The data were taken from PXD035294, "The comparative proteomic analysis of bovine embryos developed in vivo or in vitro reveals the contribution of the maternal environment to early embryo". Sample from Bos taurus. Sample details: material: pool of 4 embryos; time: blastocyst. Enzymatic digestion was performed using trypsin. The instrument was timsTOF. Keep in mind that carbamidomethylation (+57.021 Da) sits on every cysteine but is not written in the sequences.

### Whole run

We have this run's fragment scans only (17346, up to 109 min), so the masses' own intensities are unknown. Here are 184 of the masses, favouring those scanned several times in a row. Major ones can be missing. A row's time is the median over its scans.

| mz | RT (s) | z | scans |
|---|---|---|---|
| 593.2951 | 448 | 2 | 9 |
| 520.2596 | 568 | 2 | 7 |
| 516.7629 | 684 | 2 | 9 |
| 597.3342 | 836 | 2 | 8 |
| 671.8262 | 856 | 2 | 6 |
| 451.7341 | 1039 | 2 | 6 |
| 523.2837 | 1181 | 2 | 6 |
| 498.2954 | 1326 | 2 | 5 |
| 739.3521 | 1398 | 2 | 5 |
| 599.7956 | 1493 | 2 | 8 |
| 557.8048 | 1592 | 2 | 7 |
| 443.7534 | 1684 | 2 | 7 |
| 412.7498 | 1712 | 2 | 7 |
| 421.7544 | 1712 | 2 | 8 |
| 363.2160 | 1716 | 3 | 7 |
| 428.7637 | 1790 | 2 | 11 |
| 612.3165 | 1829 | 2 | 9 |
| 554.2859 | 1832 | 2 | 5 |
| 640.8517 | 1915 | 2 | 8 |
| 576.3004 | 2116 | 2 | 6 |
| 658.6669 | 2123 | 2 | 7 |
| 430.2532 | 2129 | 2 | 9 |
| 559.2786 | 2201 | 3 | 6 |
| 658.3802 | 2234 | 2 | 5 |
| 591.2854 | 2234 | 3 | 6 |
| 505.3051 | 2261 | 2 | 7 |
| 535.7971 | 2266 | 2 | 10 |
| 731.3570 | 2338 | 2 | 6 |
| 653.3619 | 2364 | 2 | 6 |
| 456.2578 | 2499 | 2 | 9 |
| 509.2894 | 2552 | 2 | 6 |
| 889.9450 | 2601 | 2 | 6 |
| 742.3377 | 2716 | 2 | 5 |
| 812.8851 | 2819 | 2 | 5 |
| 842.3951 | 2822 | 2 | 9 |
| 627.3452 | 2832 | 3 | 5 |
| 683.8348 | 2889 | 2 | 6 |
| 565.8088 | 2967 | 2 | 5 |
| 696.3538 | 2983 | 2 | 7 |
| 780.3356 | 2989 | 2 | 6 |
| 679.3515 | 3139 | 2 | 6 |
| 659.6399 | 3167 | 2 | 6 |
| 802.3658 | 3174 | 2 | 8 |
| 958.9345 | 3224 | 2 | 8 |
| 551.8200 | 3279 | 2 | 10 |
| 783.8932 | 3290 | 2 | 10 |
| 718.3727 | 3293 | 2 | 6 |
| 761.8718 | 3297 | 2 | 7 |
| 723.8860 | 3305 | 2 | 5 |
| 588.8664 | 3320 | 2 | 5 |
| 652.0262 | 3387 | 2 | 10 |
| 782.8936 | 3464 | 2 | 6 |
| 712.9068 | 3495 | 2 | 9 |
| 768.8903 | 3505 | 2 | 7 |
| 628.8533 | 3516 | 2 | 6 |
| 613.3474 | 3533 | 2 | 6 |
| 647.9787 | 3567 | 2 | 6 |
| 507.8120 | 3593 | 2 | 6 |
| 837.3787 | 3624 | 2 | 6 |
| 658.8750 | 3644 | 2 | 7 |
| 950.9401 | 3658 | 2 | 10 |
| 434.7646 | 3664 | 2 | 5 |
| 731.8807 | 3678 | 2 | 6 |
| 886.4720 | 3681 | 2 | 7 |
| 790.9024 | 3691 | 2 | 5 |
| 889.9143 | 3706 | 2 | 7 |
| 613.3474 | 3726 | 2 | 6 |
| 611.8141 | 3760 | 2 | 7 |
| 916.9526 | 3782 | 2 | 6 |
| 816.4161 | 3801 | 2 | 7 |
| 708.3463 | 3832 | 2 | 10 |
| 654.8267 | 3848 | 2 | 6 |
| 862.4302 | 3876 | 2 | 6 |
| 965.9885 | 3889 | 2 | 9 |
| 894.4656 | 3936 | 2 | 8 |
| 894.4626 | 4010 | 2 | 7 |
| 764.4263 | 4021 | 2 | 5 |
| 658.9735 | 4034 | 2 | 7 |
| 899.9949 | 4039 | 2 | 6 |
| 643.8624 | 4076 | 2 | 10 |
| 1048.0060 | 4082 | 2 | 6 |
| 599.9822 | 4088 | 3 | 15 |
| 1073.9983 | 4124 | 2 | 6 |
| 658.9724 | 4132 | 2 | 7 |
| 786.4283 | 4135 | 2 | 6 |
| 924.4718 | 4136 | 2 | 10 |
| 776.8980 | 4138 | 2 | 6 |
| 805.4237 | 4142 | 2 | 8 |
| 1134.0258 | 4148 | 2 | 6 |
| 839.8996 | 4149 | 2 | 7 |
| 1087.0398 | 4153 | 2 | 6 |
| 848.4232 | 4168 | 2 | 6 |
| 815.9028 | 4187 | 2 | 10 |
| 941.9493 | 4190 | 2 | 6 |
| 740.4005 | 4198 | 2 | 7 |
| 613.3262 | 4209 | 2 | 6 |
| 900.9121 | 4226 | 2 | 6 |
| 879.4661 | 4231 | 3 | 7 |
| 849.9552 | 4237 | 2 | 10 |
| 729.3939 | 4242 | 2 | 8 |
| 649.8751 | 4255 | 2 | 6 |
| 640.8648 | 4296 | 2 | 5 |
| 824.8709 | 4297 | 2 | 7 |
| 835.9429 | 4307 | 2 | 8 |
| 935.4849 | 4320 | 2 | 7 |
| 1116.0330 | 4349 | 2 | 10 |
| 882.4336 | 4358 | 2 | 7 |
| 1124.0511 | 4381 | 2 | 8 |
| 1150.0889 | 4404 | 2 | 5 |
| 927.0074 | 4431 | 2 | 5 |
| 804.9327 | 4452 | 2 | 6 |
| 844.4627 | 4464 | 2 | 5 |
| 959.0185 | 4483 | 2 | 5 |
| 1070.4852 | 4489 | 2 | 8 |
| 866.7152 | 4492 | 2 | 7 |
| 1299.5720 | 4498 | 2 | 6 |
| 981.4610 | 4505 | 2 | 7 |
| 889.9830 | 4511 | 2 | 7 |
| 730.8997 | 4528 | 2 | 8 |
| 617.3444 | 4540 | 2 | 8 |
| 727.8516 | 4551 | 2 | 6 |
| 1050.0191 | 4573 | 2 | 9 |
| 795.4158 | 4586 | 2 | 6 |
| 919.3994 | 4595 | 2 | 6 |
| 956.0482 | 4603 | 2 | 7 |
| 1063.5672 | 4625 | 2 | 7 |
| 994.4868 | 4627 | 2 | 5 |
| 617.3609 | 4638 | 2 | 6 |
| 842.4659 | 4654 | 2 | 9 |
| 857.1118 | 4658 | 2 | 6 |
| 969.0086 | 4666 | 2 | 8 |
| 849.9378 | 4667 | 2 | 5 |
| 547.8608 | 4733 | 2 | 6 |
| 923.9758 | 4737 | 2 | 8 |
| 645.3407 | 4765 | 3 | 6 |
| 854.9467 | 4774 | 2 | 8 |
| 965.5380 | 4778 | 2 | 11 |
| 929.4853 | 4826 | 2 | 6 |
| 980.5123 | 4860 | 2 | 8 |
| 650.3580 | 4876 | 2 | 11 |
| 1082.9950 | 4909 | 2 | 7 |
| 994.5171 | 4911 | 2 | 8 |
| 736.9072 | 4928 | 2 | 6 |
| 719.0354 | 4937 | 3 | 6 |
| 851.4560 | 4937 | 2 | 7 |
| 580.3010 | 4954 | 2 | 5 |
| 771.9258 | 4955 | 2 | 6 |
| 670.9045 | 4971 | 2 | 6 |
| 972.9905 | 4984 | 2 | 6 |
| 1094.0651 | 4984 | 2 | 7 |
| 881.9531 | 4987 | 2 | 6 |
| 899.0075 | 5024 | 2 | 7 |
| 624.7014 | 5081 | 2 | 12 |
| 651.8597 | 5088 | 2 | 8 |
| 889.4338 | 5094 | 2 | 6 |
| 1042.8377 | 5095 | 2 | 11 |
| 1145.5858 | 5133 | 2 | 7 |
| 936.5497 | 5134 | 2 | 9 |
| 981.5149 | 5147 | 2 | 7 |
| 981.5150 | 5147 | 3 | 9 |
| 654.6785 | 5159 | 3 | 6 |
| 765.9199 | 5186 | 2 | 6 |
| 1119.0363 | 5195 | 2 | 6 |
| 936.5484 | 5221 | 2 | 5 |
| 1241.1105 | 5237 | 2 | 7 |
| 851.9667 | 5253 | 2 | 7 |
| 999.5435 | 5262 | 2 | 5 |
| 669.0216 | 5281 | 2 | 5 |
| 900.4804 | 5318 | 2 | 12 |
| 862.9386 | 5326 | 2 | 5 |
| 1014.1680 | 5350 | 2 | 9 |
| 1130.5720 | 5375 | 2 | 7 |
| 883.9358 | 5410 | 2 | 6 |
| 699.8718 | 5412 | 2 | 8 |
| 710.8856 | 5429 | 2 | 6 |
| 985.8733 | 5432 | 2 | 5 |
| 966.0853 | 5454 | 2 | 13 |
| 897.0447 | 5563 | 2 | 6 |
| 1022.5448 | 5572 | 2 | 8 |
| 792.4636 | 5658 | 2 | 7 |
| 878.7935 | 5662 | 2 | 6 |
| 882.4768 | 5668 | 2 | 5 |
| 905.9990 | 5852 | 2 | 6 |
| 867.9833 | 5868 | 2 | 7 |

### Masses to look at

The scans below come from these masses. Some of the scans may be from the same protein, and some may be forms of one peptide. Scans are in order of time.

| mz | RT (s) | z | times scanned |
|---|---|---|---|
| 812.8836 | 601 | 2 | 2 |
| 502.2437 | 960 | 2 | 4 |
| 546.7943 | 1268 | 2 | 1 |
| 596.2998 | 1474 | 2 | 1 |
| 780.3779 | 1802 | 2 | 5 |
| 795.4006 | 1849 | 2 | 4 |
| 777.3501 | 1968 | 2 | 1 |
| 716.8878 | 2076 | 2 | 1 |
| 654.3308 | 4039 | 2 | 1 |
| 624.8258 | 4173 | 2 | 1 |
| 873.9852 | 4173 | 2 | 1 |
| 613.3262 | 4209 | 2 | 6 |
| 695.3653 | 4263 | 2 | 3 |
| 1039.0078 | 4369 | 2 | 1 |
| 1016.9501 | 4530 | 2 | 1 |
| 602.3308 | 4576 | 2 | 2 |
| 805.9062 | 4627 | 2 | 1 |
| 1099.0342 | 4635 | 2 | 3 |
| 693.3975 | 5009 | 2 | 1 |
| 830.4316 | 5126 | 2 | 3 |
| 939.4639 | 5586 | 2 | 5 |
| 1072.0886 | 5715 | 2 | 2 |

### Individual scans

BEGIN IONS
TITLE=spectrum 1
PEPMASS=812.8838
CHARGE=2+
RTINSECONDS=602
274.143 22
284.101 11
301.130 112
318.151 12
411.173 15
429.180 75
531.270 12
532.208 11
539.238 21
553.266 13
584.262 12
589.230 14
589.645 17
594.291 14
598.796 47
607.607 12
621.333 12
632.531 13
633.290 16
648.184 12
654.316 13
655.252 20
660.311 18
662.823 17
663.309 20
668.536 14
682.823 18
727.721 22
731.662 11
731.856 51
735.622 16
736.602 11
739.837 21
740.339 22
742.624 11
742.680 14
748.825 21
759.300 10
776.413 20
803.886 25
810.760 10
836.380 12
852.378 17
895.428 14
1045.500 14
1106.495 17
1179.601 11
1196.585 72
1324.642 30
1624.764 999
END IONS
Matched peaks: 776.413 = y8, 1196.585 = y12, 598.796 = y12²⁺, 1324.642 = y13, 662.823 = y13²⁺, 301.130 = b2, 429.180 = b3, 1106.495 = b10, 739.837 = b14²⁺, 654.316 = y13-NH3²⁺, 411.173 = b3-H2O, 803.886 = p-H2O²⁺, 1624.764 = p, 740.339 = b14²⁺+i
Likeliest peptide: YHQPGHEGVTSAVDK (prob. 90%)
From: CD151 antigen (CD151, Q3ZBH3)

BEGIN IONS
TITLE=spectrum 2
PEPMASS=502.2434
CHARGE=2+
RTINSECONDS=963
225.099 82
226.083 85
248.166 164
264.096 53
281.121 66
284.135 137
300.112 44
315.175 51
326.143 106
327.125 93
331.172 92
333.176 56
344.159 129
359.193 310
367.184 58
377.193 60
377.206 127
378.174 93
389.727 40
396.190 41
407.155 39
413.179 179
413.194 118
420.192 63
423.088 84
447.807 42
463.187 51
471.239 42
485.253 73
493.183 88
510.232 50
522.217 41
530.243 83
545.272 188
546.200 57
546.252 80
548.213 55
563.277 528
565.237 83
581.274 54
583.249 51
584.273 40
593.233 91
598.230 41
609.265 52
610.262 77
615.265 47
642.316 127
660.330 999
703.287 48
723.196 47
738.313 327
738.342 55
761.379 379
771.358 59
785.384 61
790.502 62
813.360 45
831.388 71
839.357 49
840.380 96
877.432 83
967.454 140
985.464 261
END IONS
Matched peaks: 377.206 = y3, 563.277 = y4, 660.330 = y5, 761.379 = y6, 344.159 = b3, 359.193 = y3-H2O, 545.272 = y4-H2O, 546.252 = y4-NH3, 642.316 = y5-H2O, 225.099 = b2-H2O, 226.083 = b2-NH3, 326.143 = b3-H2O, 327.125 = b3-NH3, 609.265 = b5-H2O, 610.262 = b5-NH3, 738.313 = b6-H2O, 839.357 = b7-H2O, 284.135 = int. PW, 413.179 = int. PWE
Likeliest peptide: QNTPWETK (prob. 99%)
From: ATP synthase F(0) complex subunit 8 (MT-ATP8, P03929)

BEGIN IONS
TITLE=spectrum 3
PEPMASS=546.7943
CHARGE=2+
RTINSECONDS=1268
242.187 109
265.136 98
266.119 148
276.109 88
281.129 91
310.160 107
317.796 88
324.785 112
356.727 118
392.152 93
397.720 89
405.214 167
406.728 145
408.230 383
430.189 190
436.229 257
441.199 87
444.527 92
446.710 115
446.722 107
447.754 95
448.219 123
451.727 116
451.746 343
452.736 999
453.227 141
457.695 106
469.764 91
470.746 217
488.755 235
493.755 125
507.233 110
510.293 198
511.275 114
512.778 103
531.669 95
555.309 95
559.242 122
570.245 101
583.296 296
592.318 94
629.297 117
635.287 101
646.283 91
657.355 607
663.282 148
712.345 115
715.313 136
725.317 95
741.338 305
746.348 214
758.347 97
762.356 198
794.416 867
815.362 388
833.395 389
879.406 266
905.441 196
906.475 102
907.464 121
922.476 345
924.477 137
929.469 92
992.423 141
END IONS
Matched peaks: 510.293 = y4, 657.355 = y5, 794.416 = y6, 397.720 = y6²⁺, 922.476 = y7, 511.275 = y8²⁺, 436.229 = b4, 583.296 = b5, 746.348 = b6, 833.395 = b7, 242.187 = y2-H2O, 905.441 = y7-NH3, 452.736 = y7-H2O²⁺, 453.227 = y7-NH3²⁺
Likeliest peptide: AVQHFYSIK (prob. 99%)
From: ESRRB protein (ESRRB, Q2T9T6)

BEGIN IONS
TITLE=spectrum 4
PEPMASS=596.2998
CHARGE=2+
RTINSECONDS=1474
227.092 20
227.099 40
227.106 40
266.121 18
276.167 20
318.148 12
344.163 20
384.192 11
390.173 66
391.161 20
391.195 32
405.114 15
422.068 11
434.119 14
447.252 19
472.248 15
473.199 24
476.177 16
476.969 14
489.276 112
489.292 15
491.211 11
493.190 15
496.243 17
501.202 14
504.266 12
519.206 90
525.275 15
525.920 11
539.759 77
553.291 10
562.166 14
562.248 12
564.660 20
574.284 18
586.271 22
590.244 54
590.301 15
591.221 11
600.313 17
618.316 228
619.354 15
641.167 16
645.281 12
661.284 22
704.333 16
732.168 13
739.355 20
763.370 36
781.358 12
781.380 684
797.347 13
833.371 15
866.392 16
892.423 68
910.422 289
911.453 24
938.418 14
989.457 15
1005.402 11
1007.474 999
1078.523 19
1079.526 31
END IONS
Matched peaks: 276.167 = y2, 489.276 = y5, 618.316 = y6, 781.380 = y7, 391.195 = y7²⁺, 910.422 = y8, 1007.474 = y9, 539.759 = y10²⁺, 574.284 = b5, 472.248 = y5-NH3, 600.313 = y6-H2O, 763.370 = y7-H2O, 989.457 = y9-H2O, 227.099 = int. PE, 493.190 = int. EYEA, 519.206 = int. PEYE, 590.244 = int. PEYEA, 661.284 = int. PEYEAA
Likeliest peptide: LAPEYEAAATR (prob. 99%)
From: Protein disulfide-isomerase A3 (PDIA3, P38657)

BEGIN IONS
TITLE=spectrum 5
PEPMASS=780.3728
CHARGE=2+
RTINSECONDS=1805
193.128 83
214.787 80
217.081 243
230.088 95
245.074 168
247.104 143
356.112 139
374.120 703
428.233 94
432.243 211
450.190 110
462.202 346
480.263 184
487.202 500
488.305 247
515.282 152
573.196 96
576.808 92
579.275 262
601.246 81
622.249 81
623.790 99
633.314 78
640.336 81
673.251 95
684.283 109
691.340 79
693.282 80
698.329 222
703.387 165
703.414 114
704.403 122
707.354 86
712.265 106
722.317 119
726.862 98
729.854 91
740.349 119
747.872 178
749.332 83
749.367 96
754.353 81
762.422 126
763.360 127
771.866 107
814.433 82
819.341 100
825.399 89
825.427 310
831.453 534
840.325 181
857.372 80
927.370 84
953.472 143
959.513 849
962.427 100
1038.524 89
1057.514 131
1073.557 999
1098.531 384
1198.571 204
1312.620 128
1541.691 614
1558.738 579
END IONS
Matched peaks: 488.305 = y4, 703.387 = y6, 831.453 = y7, 959.513 = y8, 480.263 = y8²⁺, 1073.557 = y9, 245.074 = b2, 374.120 = b3, 487.202 = b4, 601.246 = b5, 857.372 = b7, 814.433 = y7-NH3, 356.112 = b3-H2O, 712.265 = b6-NH3, 840.325 = b7-NH3, 927.370 = b8-NH3, 217.081 = a2, 771.866 = p-NH3²⁺
Likeliest peptide: DEEINQQSQLVEK (prob. 90%)
From: Kinesin-like protein (KIF5B, A0A3Q1MXL6)
Further peaks fit a co-eluting peptide: VM(+15.99)NTGSQFVM(+15.99)EGVK (2+, m/z 779.86): 432.243 = y4, 462.202 = b4, 579.275 = y5, 953.472 = y8, 1198.571 = y11, 1312.620 = y12

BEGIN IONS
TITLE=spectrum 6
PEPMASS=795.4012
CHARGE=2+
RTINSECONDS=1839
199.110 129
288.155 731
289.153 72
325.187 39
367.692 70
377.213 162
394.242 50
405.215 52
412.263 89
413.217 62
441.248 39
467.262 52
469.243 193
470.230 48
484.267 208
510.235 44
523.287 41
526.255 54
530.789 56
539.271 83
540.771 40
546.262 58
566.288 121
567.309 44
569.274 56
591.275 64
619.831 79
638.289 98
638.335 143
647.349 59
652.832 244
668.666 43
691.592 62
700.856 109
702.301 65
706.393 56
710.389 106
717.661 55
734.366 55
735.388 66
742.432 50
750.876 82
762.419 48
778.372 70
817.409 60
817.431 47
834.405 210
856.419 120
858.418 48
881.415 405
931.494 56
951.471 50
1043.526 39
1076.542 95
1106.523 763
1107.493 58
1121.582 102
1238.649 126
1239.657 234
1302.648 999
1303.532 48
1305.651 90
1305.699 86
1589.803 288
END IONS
Matched peaks: 288.155 = y3, 856.419 = y8, 469.243 = b5, 566.288 = b6, 367.692 = b8²⁺, 881.415 = b9, 1106.523 = b11, 1302.648 = b13, 750.876 = b15²⁺, 1238.649 = b13-CH4SO, 325.187 = int. QPV, 510.235 = int. PPAM(+15.99)P
Likeliest peptide: GGKPEPPAM(+15.99)PQPVPTA (prob. 90%)
From: Small ribosomal subunit protein uS3 (RPS3, Q3T169)

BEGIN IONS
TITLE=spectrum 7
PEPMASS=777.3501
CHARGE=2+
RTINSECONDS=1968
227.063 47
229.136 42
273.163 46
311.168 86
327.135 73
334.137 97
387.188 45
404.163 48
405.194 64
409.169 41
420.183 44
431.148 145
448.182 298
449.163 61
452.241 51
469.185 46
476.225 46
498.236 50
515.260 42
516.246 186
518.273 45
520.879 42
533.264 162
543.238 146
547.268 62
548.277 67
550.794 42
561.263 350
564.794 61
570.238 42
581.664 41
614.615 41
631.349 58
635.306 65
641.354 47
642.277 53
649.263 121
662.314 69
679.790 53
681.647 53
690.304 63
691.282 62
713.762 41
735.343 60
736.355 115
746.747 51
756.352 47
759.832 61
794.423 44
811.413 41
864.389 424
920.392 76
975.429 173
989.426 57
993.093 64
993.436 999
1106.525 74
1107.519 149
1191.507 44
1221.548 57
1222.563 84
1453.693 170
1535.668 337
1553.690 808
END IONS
Matched peaks: 405.194 = y3, 547.268 = y5, 735.343 = y7, 864.389 = y8, 993.436 = y9, 334.137 = b3, 448.182 = b4, 561.263 = b5, 690.304 = b6, 920.392 = b8, 387.188 = y3-H2O, 975.429 = y9-H2O, 420.183 = a4, 533.264 = a5, 662.314 = a6, 1553.690 = p
Likeliest peptide: FGENIEETSAAEEK (prob. 99%)
From: Cytoskeleton associated protein 2 (CKAP2, A0A3Q1M1T4)

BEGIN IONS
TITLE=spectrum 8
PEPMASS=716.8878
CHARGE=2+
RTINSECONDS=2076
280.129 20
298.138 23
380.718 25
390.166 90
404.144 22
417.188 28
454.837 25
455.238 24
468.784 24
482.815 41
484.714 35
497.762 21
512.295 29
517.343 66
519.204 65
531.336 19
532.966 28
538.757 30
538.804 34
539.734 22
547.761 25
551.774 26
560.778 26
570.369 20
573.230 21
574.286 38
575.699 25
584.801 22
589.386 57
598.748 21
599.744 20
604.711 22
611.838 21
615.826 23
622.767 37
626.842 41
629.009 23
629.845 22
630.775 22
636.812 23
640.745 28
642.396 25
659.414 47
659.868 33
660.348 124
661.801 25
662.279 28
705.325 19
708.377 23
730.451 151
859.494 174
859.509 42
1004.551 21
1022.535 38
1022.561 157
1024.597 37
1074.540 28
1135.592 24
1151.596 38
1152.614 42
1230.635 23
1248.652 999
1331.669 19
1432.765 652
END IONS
Compared with scan 4, the neutral mass is about 241.18 Da heavier. Recurring here: scan 4's b5. Shifted by that mass: scan 4's y2 to 517.343 (y4 here), y5 to 730.451 (y7 here), y6 to 859.494 (y8 here), y7 to 1022.561 (y9 here), y8 to 1151.596 (y10 here).
Matched peaks: 517.343 = y4, 659.414 = y6, 730.451 = y7, 859.494 = y8, 1022.561 = y9, 1151.596 = y10, 1248.652 = y11, 660.348 = y12²⁺, 574.286 = b5, 570.369 = y5-H2O, 642.396 = y6-NH3, 1004.551 = y9-H2O, 1230.635 = y11-H2O, 615.826 = y11-H2O²⁺, 708.377 = p-NH3²⁺, 1432.765 = p, 280.129 = int. APE-H2O, 298.138 = int. APE, 390.166 = int. PEY, 519.204 = int. PEYE
Likeliest peptide: LAPEYEAAATRLK (prob. 99%)
From: Protein disulfide-isomerase A3 (PDIA3, P38657)

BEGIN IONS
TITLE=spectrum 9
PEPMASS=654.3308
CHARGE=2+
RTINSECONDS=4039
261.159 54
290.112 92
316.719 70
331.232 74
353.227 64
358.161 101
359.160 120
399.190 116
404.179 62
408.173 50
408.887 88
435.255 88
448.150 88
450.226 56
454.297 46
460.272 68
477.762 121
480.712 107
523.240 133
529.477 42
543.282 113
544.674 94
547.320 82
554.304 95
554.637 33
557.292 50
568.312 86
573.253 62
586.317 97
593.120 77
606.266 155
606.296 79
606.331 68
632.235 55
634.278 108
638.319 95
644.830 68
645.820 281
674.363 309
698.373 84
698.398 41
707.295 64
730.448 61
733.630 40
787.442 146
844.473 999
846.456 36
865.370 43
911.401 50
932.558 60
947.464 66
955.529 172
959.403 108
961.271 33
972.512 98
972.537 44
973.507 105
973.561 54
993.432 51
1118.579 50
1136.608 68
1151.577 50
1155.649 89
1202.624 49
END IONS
Matched peaks: 331.232 = y3, 460.272 = y4, 674.363 = y6, 787.442 = y7, 844.473 = y8, 972.537 = y9, 568.312 = y10²⁺, 634.278 = b6, 557.292 = y5-H2O, 477.762 = y9-H2O²⁺, 1118.579 = y10-NH3, 959.403 = b9-H2O, 645.820 = p-NH3²⁺, 358.161 = int. DEL
Likeliest peptide: DGYQGLVDELAK (prob. 99%)
From: IQ motif containing GTPase activating protein 3 (IQGAP3, A0AAF6DLK2)

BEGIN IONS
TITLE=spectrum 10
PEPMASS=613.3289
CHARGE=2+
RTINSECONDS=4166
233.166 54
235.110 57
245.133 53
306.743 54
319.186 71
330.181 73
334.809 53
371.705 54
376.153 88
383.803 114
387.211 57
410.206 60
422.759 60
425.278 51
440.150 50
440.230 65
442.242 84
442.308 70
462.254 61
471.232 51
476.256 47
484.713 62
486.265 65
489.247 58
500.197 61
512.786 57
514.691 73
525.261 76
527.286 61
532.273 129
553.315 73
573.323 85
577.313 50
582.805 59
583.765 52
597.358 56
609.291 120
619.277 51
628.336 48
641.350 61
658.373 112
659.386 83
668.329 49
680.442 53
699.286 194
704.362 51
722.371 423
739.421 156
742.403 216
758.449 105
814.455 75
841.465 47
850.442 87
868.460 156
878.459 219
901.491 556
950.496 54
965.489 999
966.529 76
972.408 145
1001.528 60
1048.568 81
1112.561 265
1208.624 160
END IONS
Matched peaks: 462.254 = y4, 609.291 = y5, 722.371 = y6, 878.459 = y8, 965.489 = y9, 1112.561 = y10, 658.373 = y6-CH4SO, 704.362 = y6-H2O, 901.491 = y9-CH4SO, 1048.568 = y10-CH4SO, 330.181 = b3-H2O, 486.265 = b5-H2O, 233.166 = a2, 376.153 = int. LM(+15.99)D
Likeliest peptide: LFSGVLM(+15.99)DLSK (prob. 99%)
From: PWWP domain containing 2A (PWWP2A, A0AAA9SK59)

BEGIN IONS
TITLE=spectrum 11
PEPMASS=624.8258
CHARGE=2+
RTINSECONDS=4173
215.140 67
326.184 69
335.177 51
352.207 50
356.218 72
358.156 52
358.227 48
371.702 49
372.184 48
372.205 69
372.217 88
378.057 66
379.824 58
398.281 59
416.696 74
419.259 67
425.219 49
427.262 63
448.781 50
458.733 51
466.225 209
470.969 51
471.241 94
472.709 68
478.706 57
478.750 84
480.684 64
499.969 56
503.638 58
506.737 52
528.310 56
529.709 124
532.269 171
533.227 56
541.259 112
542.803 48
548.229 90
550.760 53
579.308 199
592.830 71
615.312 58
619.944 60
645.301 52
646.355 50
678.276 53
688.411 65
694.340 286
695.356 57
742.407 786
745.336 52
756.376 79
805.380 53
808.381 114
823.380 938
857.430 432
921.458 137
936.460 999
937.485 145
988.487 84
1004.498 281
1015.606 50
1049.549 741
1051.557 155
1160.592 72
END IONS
Matched peaks: 466.225 = y4, 579.308 = y5, 694.340 = y6, 823.380 = y7, 936.460 = y8, 1049.549 = y9, 805.380 = y7-H2O, 1160.592 = y10-NH3, 356.218 = int. LLE, 358.156 = int. LED, 471.241 = int. LLED
Likeliest peptide: AQLLEDLDGFK (prob. 99%)
From: Marker of proliferation Ki-67 (MKI67, E1BPD7)

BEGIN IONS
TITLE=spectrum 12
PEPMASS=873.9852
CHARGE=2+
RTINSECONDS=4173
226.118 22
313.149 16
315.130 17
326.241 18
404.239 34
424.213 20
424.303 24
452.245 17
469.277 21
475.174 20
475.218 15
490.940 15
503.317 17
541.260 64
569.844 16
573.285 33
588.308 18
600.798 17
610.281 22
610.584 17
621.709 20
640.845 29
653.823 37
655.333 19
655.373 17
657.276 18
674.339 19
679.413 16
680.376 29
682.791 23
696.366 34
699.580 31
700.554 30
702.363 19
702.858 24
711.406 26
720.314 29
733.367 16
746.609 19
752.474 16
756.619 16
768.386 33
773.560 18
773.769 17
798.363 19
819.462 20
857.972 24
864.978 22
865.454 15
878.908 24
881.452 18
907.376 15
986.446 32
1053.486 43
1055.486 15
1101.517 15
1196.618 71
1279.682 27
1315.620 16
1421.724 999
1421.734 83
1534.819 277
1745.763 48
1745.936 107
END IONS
Matched peaks: 503.317 = y5, 1196.618 = y11, 1421.724 = y13, 1534.819 = y14, 326.241 = b3, 653.823 = y12-H2O²⁺, 702.363 = y13-H2O²⁺, 702.858 = y13-NH3²⁺, 864.978 = p-H2O²⁺, 226.118 = int. PQ, 313.149 = int. PQS, 541.260 = int. PQSLD
Likeliest peptide: VILPQSLDSYQVSVAK (prob. 90%)
From: Adhesion G protein-coupled receptor G6 (ADGRG6, A0A3Q1MTZ4)

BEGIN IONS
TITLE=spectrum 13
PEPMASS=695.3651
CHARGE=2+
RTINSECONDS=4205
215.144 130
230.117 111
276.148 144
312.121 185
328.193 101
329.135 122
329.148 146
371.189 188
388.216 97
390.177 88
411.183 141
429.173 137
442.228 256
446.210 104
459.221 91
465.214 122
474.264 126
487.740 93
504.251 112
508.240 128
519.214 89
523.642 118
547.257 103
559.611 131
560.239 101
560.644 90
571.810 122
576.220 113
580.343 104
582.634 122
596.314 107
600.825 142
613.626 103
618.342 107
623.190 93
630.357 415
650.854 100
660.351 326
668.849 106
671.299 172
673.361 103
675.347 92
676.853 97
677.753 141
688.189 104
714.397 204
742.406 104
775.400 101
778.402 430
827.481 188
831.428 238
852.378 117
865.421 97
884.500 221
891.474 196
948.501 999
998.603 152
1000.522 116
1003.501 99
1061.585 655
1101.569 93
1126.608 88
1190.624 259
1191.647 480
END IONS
Matched peaks: 778.402 = y6, 891.474 = y7, 948.501 = y8, 1061.585 = y9, 1190.624 = y10, 329.148 = b3, 442.228 = b4, 714.397 = y6-CH4SO, 827.481 = y7-CH4SO, 884.500 = y8-CH4SO, 650.854 = y11-H2O²⁺, 312.121 = b3-NH3, 371.189 = int. QEL
Likeliest peptide: AQELGLM(+15.99)ELLEK (prob. 90%)
From: IQ motif containing GTPase activating protein 3 (IQGAP3, A0AAF6DLK2)

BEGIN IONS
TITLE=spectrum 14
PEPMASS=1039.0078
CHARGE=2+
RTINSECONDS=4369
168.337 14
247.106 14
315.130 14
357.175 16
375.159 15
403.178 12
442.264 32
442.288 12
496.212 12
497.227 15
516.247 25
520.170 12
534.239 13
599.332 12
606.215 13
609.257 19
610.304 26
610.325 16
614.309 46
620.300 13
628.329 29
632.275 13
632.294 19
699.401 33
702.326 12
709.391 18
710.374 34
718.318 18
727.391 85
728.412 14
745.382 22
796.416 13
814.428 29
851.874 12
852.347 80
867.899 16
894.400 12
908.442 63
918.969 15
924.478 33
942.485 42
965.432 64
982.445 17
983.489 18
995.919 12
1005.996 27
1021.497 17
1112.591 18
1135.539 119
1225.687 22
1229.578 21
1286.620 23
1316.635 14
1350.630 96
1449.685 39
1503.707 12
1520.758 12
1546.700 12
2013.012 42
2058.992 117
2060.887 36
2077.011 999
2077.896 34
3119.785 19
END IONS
Matched peaks: 609.257 = y5, 852.347 = y7, 965.432 = y8, 1135.539 = y10, 632.294 = y11²⁺, 1350.630 = y12, 1449.685 = y13, 442.264 = b4, 628.329 = b6, 727.391 = b7, 814.428 = b8, 942.485 = b9, 1112.591 = b11, 1225.687 = b12, 1286.620 = y12-CH4SO, 1503.707 = y14-NH3, 610.325 = b6-H2O, 709.391 = b7-H2O, 710.374 = b7-NH3, 796.416 = b8-H2O, 924.478 = b9-H2O, 699.401 = a7, 2077.011 = p, 315.130 = int. QDA, 357.175 = int. LQD
Likeliest peptide: LSLQDAVSQGLIDQDM(+15.99)ATR (prob. 99%)
From: Desmoplakin (DSP, E1BKT9)

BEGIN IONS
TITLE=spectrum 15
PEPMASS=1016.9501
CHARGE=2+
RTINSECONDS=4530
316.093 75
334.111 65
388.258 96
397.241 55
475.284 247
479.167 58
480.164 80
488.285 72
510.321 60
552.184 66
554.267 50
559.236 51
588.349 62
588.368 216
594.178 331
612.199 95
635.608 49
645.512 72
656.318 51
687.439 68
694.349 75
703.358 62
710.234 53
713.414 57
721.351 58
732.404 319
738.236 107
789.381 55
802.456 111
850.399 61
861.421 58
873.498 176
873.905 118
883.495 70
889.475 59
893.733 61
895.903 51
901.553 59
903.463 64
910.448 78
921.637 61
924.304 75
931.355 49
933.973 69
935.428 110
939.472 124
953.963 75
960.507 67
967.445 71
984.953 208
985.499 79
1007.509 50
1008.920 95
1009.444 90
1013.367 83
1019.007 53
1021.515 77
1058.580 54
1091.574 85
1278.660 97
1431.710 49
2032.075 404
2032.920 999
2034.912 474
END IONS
Matched peaks: 388.258 = y3, 475.284 = y4, 588.368 = y5, 687.439 = y6, 802.456 = y7, 873.498 = y8, 1091.574 = y10, 850.399 = y15²⁺, 334.111 = b3, 612.199 = b5, 1013.367 = b9, 316.093 = b3-H2O, 479.167 = b4-H2O, 594.178 = b5-H2O, 738.236 = b7-H2O, 924.304 = b8-H2O, 984.953 = p-CH4SO²⁺
Likeliest peptide: EGM(+15.99)YDGSWAM(+15.99)ADVLSQLK (prob. 99%)
From: Probable ATP-dependent RNA helicase DDX27 (DDX27, A1A4H6)

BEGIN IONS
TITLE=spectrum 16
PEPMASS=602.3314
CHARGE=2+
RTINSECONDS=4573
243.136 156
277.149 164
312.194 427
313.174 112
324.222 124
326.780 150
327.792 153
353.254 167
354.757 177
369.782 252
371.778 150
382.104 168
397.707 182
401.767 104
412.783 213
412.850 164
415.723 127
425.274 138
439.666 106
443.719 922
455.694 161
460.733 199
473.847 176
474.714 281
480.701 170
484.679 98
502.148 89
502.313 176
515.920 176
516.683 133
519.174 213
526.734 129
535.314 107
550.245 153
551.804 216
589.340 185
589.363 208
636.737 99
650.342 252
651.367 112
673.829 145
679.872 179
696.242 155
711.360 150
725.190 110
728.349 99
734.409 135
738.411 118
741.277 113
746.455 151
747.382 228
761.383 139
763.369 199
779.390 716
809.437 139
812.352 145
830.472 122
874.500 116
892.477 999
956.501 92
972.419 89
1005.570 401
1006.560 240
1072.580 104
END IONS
Matched peaks: 535.314 = y5, 650.342 = y6, 779.390 = y7, 892.477 = y8, 1005.570 = y9, 551.804 = y10²⁺, 312.194 = b3, 425.274 = b4, 761.383 = y7-H2O
Likeliest peptide: TPLLEDLAGFK (prob. 99%)
From: Marker of proliferation Ki-67 (MKI67, E1BPD7)

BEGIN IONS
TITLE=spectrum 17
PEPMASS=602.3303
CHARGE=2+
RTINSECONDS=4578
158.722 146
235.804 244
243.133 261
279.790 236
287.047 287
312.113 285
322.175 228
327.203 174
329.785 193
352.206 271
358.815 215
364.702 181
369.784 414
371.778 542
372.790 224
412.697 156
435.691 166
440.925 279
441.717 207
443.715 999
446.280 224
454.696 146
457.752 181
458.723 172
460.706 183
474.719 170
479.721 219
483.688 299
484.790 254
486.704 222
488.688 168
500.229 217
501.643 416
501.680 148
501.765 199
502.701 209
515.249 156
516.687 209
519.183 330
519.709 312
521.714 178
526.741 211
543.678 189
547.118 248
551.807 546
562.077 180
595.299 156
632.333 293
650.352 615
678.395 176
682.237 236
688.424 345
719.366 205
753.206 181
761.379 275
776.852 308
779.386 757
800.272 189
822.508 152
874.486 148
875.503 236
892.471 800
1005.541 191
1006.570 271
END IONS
Same precursor as scan 16 and at about the same time. Recurring here: scan 16's y6, y7, y8 and y10²⁺.
Matched peaks: 650.352 = y6, 779.386 = y7, 892.471 = y8, 551.807 = y10²⁺, 632.333 = y6-H2O, 761.379 = y7-H2O
Likeliest peptide: TPLLEDLAGFK (prob. 90%)
From: Marker of proliferation Ki-67 (MKI67, E1BPD7)

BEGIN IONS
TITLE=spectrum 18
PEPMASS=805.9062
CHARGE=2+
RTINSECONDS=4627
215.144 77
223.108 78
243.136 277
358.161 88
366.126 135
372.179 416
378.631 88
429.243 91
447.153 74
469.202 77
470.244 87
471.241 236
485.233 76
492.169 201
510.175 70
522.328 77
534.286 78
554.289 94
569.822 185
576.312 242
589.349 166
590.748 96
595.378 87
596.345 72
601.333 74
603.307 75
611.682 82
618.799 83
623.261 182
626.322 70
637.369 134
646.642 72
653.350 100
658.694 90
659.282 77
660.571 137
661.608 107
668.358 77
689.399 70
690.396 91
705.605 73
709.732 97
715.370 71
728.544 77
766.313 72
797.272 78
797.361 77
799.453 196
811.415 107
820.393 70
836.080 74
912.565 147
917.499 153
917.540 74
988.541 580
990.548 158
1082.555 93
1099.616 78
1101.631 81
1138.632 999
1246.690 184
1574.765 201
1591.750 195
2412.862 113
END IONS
Matched peaks: 429.243 = y4, 576.312 = y5, 689.399 = y6, 917.499 = y8, 988.541 = y9, 1101.631 = y10, 366.126 = b3, 510.175 = b5, 623.261 = b6, 715.370 = y14-H2O²⁺, 492.169 = b5-H2O, 223.108 = a2
Likeliest peptide: YSDGSLALDIFGPQK (prob. 99%)
From: Tyrosine-protein phosphatase non-receptor type 13 (Q28006)

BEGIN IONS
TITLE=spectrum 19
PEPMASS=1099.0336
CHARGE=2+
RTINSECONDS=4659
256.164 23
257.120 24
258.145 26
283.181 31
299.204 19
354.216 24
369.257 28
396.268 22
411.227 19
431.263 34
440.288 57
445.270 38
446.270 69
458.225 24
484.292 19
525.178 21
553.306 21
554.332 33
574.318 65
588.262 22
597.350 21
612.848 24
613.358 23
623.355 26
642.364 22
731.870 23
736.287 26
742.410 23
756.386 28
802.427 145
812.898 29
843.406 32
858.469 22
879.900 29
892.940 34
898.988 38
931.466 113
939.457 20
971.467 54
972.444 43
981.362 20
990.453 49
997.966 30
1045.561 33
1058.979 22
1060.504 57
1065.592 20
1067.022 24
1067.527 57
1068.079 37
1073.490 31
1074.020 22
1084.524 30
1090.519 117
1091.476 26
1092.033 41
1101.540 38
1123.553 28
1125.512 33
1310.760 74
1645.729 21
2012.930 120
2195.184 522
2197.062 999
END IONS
Matched peaks: 445.270 = y4, 574.318 = y5, 802.427 = y7, 931.466 = y8, 971.467 = y17²⁺, 2012.930 = y18, 256.164 = b3, 369.257 = b4, 440.288 = b5, 554.332 = b6, 756.386 = b8, 843.406 = b9, 990.453 = b10, 258.145 = y2-NH3, 939.457 = y17-CH4SO²⁺, 997.966 = y18-H2O²⁺, 623.355 = b7-H2O, 972.444 = b10-H2O, 1090.519 = p-NH3²⁺, 2197.062 = p
Likeliest peptide: ALALANSDSM(+15.99)YIEDLEAVQK (prob. 99%)
From: ESRRB protein (ESRRB, Q2T9T6)

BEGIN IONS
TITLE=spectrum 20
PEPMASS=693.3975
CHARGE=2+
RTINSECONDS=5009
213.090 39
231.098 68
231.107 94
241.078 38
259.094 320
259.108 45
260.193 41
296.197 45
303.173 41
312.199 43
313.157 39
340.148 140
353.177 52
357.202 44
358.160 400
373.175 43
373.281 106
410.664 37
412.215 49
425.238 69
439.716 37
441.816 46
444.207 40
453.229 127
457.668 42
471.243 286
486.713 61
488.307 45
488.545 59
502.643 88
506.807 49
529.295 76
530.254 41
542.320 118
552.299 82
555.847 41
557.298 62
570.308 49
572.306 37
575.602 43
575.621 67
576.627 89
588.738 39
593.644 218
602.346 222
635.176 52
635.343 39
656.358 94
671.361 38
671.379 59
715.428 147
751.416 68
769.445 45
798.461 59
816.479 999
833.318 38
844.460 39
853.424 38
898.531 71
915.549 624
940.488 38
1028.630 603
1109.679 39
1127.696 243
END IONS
Matched peaks: 260.193 = y2, 373.281 = y3, 488.307 = y4, 602.346 = y5, 715.428 = y6, 816.479 = y7, 915.549 = y8, 1028.630 = y9, 1127.696 = y10, 259.094 = b2, 358.160 = b3, 471.243 = b4, 570.308 = b5, 671.361 = b6, 798.461 = y7-H2O, 898.531 = y8-NH3, 1109.679 = y10-H2O, 555.847 = y10-NH3²⁺, 241.078 = b2-H2O, 340.148 = b3-H2O, 453.229 = b4-H2O, 552.299 = b5-H2O, 231.098 = a2, 444.207 = int. TLND
Likeliest peptide: EEVLVTLNDLIK (prob. 99%)
From: Cytoskeleton associated protein 2 (CKAP2, A0A3Q1M1T4)

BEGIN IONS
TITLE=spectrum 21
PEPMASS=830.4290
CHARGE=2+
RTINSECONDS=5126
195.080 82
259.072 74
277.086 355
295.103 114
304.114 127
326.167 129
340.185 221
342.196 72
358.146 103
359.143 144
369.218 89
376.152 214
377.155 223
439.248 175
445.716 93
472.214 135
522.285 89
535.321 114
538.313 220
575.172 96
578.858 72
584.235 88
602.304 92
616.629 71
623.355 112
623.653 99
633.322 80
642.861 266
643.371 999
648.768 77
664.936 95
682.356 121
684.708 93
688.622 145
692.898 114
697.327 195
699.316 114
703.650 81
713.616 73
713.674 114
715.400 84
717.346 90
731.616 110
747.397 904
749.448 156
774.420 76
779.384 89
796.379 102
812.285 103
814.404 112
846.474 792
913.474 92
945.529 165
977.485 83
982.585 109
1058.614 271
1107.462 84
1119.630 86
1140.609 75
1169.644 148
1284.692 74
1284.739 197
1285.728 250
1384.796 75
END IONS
Matched peaks: 535.321 = y5, 747.397 = y7, 846.474 = y8, 945.529 = y9, 1058.614 = y10, 1284.739 = y12, 642.861 = y12²⁺, 277.086 = b2, 376.152 = b3, 814.404 = b7, 913.474 = b8, 633.322 = y6-NH3, 1169.644 = y11-H2O, 259.072 = b2-H2O, 358.146 = b3-H2O, 584.235 = b5-H2O, 697.327 = b6-H2O, 796.379 = b7-H2O, 326.167 = int. VPE, 340.185 = int. PEL
Likeliest peptide: EM(+15.99)VPELVVPDLAGFK (prob. 99%)
From: MRPL41 protein (MRPL41, A5PJ71)

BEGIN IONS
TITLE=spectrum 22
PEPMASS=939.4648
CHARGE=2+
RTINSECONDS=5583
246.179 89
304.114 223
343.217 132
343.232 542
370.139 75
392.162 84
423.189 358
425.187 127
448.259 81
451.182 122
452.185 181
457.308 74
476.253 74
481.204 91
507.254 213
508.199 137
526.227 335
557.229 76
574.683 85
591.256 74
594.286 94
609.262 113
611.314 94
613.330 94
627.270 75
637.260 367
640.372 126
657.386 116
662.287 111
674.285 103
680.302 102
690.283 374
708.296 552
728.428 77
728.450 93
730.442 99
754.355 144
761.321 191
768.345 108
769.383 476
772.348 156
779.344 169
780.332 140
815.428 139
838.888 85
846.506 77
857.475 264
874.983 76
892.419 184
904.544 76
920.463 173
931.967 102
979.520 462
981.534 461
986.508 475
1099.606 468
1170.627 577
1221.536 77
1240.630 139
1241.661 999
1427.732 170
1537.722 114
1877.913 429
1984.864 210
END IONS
Matched peaks: 246.179 = y2, 343.232 = y3, 657.386 = y6, 728.428 = y7, 857.475 = y8, 986.508 = y9, 1099.606 = y10, 1170.627 = y11, 1241.661 = y12, 1427.732 = y13, 304.114 = b3, 451.182 = b4, 637.260 = b5, 708.296 = b6, 779.344 = b7, 892.419 = b8, 1221.536 = b11, 640.372 = y6-NH3, 690.283 = b6-H2O, 761.321 = b7-H2O, 609.262 = a5, 680.302 = a6, 1877.913 = p
Likeliest peptide: TSDFWAALEEASNLPVK (prob. 99%)
From: Glutamyl aminopeptidase (ENPEP, Q32LQ0)

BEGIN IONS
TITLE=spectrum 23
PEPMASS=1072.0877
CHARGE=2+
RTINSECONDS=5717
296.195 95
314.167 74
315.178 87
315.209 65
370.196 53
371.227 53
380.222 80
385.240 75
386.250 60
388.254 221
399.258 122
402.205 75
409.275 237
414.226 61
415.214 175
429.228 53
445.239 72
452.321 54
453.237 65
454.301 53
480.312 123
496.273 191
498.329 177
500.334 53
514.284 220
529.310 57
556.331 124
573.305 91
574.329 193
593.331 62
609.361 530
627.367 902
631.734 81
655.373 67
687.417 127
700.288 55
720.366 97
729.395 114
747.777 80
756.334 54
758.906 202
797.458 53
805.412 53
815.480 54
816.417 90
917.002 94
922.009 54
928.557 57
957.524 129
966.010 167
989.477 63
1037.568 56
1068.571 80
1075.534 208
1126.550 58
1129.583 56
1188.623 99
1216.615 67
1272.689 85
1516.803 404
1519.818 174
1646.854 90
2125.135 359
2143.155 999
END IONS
Matched peaks: 388.254 = y3, 574.329 = y4, 687.417 = y5, 815.480 = y6, 928.557 = y7, 1272.689 = y10, 1516.803 = y12, 758.906 = y12²⁺, 966.010 = y16²⁺, 498.329 = b5, 627.367 = b6, 371.227 = y3-NH3, 296.195 = b3-H2O, 409.275 = b4-H2O, 480.312 = b5-H2O, 609.361 = b6-H2O, 1068.571 = b10-H2O, 314.167 = int. IAE, 385.240 = int. VTIA, 415.214 = int. TIAE
Likeliest peptide: IVTIAEPFNTELQLWQIK (prob. 99%)
From: Glutamyl aminopeptidase (ENPEP, Q32LQ0)

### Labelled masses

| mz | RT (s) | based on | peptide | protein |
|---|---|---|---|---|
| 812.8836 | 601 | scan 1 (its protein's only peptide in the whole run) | YHQPGHEGVTSAVDK | CD151 (rests on one peptide) |
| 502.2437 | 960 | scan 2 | QNTPWETK | MT-ATP8 |
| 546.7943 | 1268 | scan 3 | AVQHFYSIK | ESRRB |
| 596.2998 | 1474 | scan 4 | LAPEYEAAATR | PDIA3 |
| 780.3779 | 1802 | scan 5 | DEEINQQSQLVEK | KIF5B |
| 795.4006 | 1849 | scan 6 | GGKPEPPAM(+15.99)PQPVPTA | RPS3 |
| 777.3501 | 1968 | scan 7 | FGENIEETSAAEEK | CKAP2 |
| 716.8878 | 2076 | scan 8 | LAPEYEAAATRLK | PDIA3 |
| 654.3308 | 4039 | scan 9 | DGYQGLVDELAK | IQGAP3 |
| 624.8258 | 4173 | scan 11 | AQLLEDLDGFK | MKI67 |
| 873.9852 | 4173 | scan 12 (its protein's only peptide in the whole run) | VILPQSLDSYQVSVAK | ADGRG6 (rests on one peptide) |
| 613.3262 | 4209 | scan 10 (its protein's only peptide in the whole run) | LFSGVLM(+15.99)DLSK | PWWP2A (rests on one peptide) |
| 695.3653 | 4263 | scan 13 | AQELGLM(+15.99)ELLEK | IQGAP3 |
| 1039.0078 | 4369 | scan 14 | LSLQDAVSQGLIDQDM(+15.99)ATR | DSP |
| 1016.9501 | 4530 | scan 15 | EGM(+15.99)YDGSWAM(+15.99)ADVLSQLK | DDX27 |
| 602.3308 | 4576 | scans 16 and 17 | TPLLEDLAGFK | MKI67 |
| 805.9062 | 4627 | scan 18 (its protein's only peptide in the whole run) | YSDGSLALDIFGPQK | Tyrosine-protein phosphatase non-receptor type 13 (Q28006) (rests on one peptide) |
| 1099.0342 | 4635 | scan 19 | ALALANSDSM(+15.99)YIEDLEAVQK | ESRRB |
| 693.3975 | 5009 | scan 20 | EEVLVTLNDLIK | CKAP2 |
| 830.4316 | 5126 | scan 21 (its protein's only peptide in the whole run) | EM(+15.99)VPELVVPDLAGFK | MRPL41 (rests on one peptide) |
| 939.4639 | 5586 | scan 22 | TSDFWAALEEASNLPVK | ENPEP |
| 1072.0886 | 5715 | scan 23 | IVTIAEPFNTELQLWQIK | ENPEP |

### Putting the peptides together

- Scans 3 and 19: 2 peptides of ESRRB protein (ESRRB, Q2T9T6). These scans cover residues 391-410 and 451-459 of its 478 residues.
- Scans 4 and 8: 2 peptides of Protein disulfide-isomerase A3 (PDIA3, P38657). These scans cover residues 63-75 of its 505 residues.
- Scans 7 and 20: 2 peptides of Cytoskeleton associated protein 2 (CKAP2, A0A3Q1M1T4). These scans cover residues 457-468 and 532-545 of its 701 residues.
- Scans 9 and 13: 2 peptides of IQ motif containing GTPase activating protein 3 (IQGAP3, A0AAF6DLK2). These scans cover residues 349-360 and 1526-1537 of its 1700 residues.
- Scans 11, 16 and 17: 2 peptides of Marker of proliferation Ki-67 (MKI67, E1BPD7). These scans cover residues 1478-1488 and 2197-2207 of its 3363 residues.
- Scans 22 and 23: 2 peptides of Glutamyl aminopeptidase (ENPEP, Q32LQ0). These scans cover residues 518-534 and 893-910 of its 956 residues.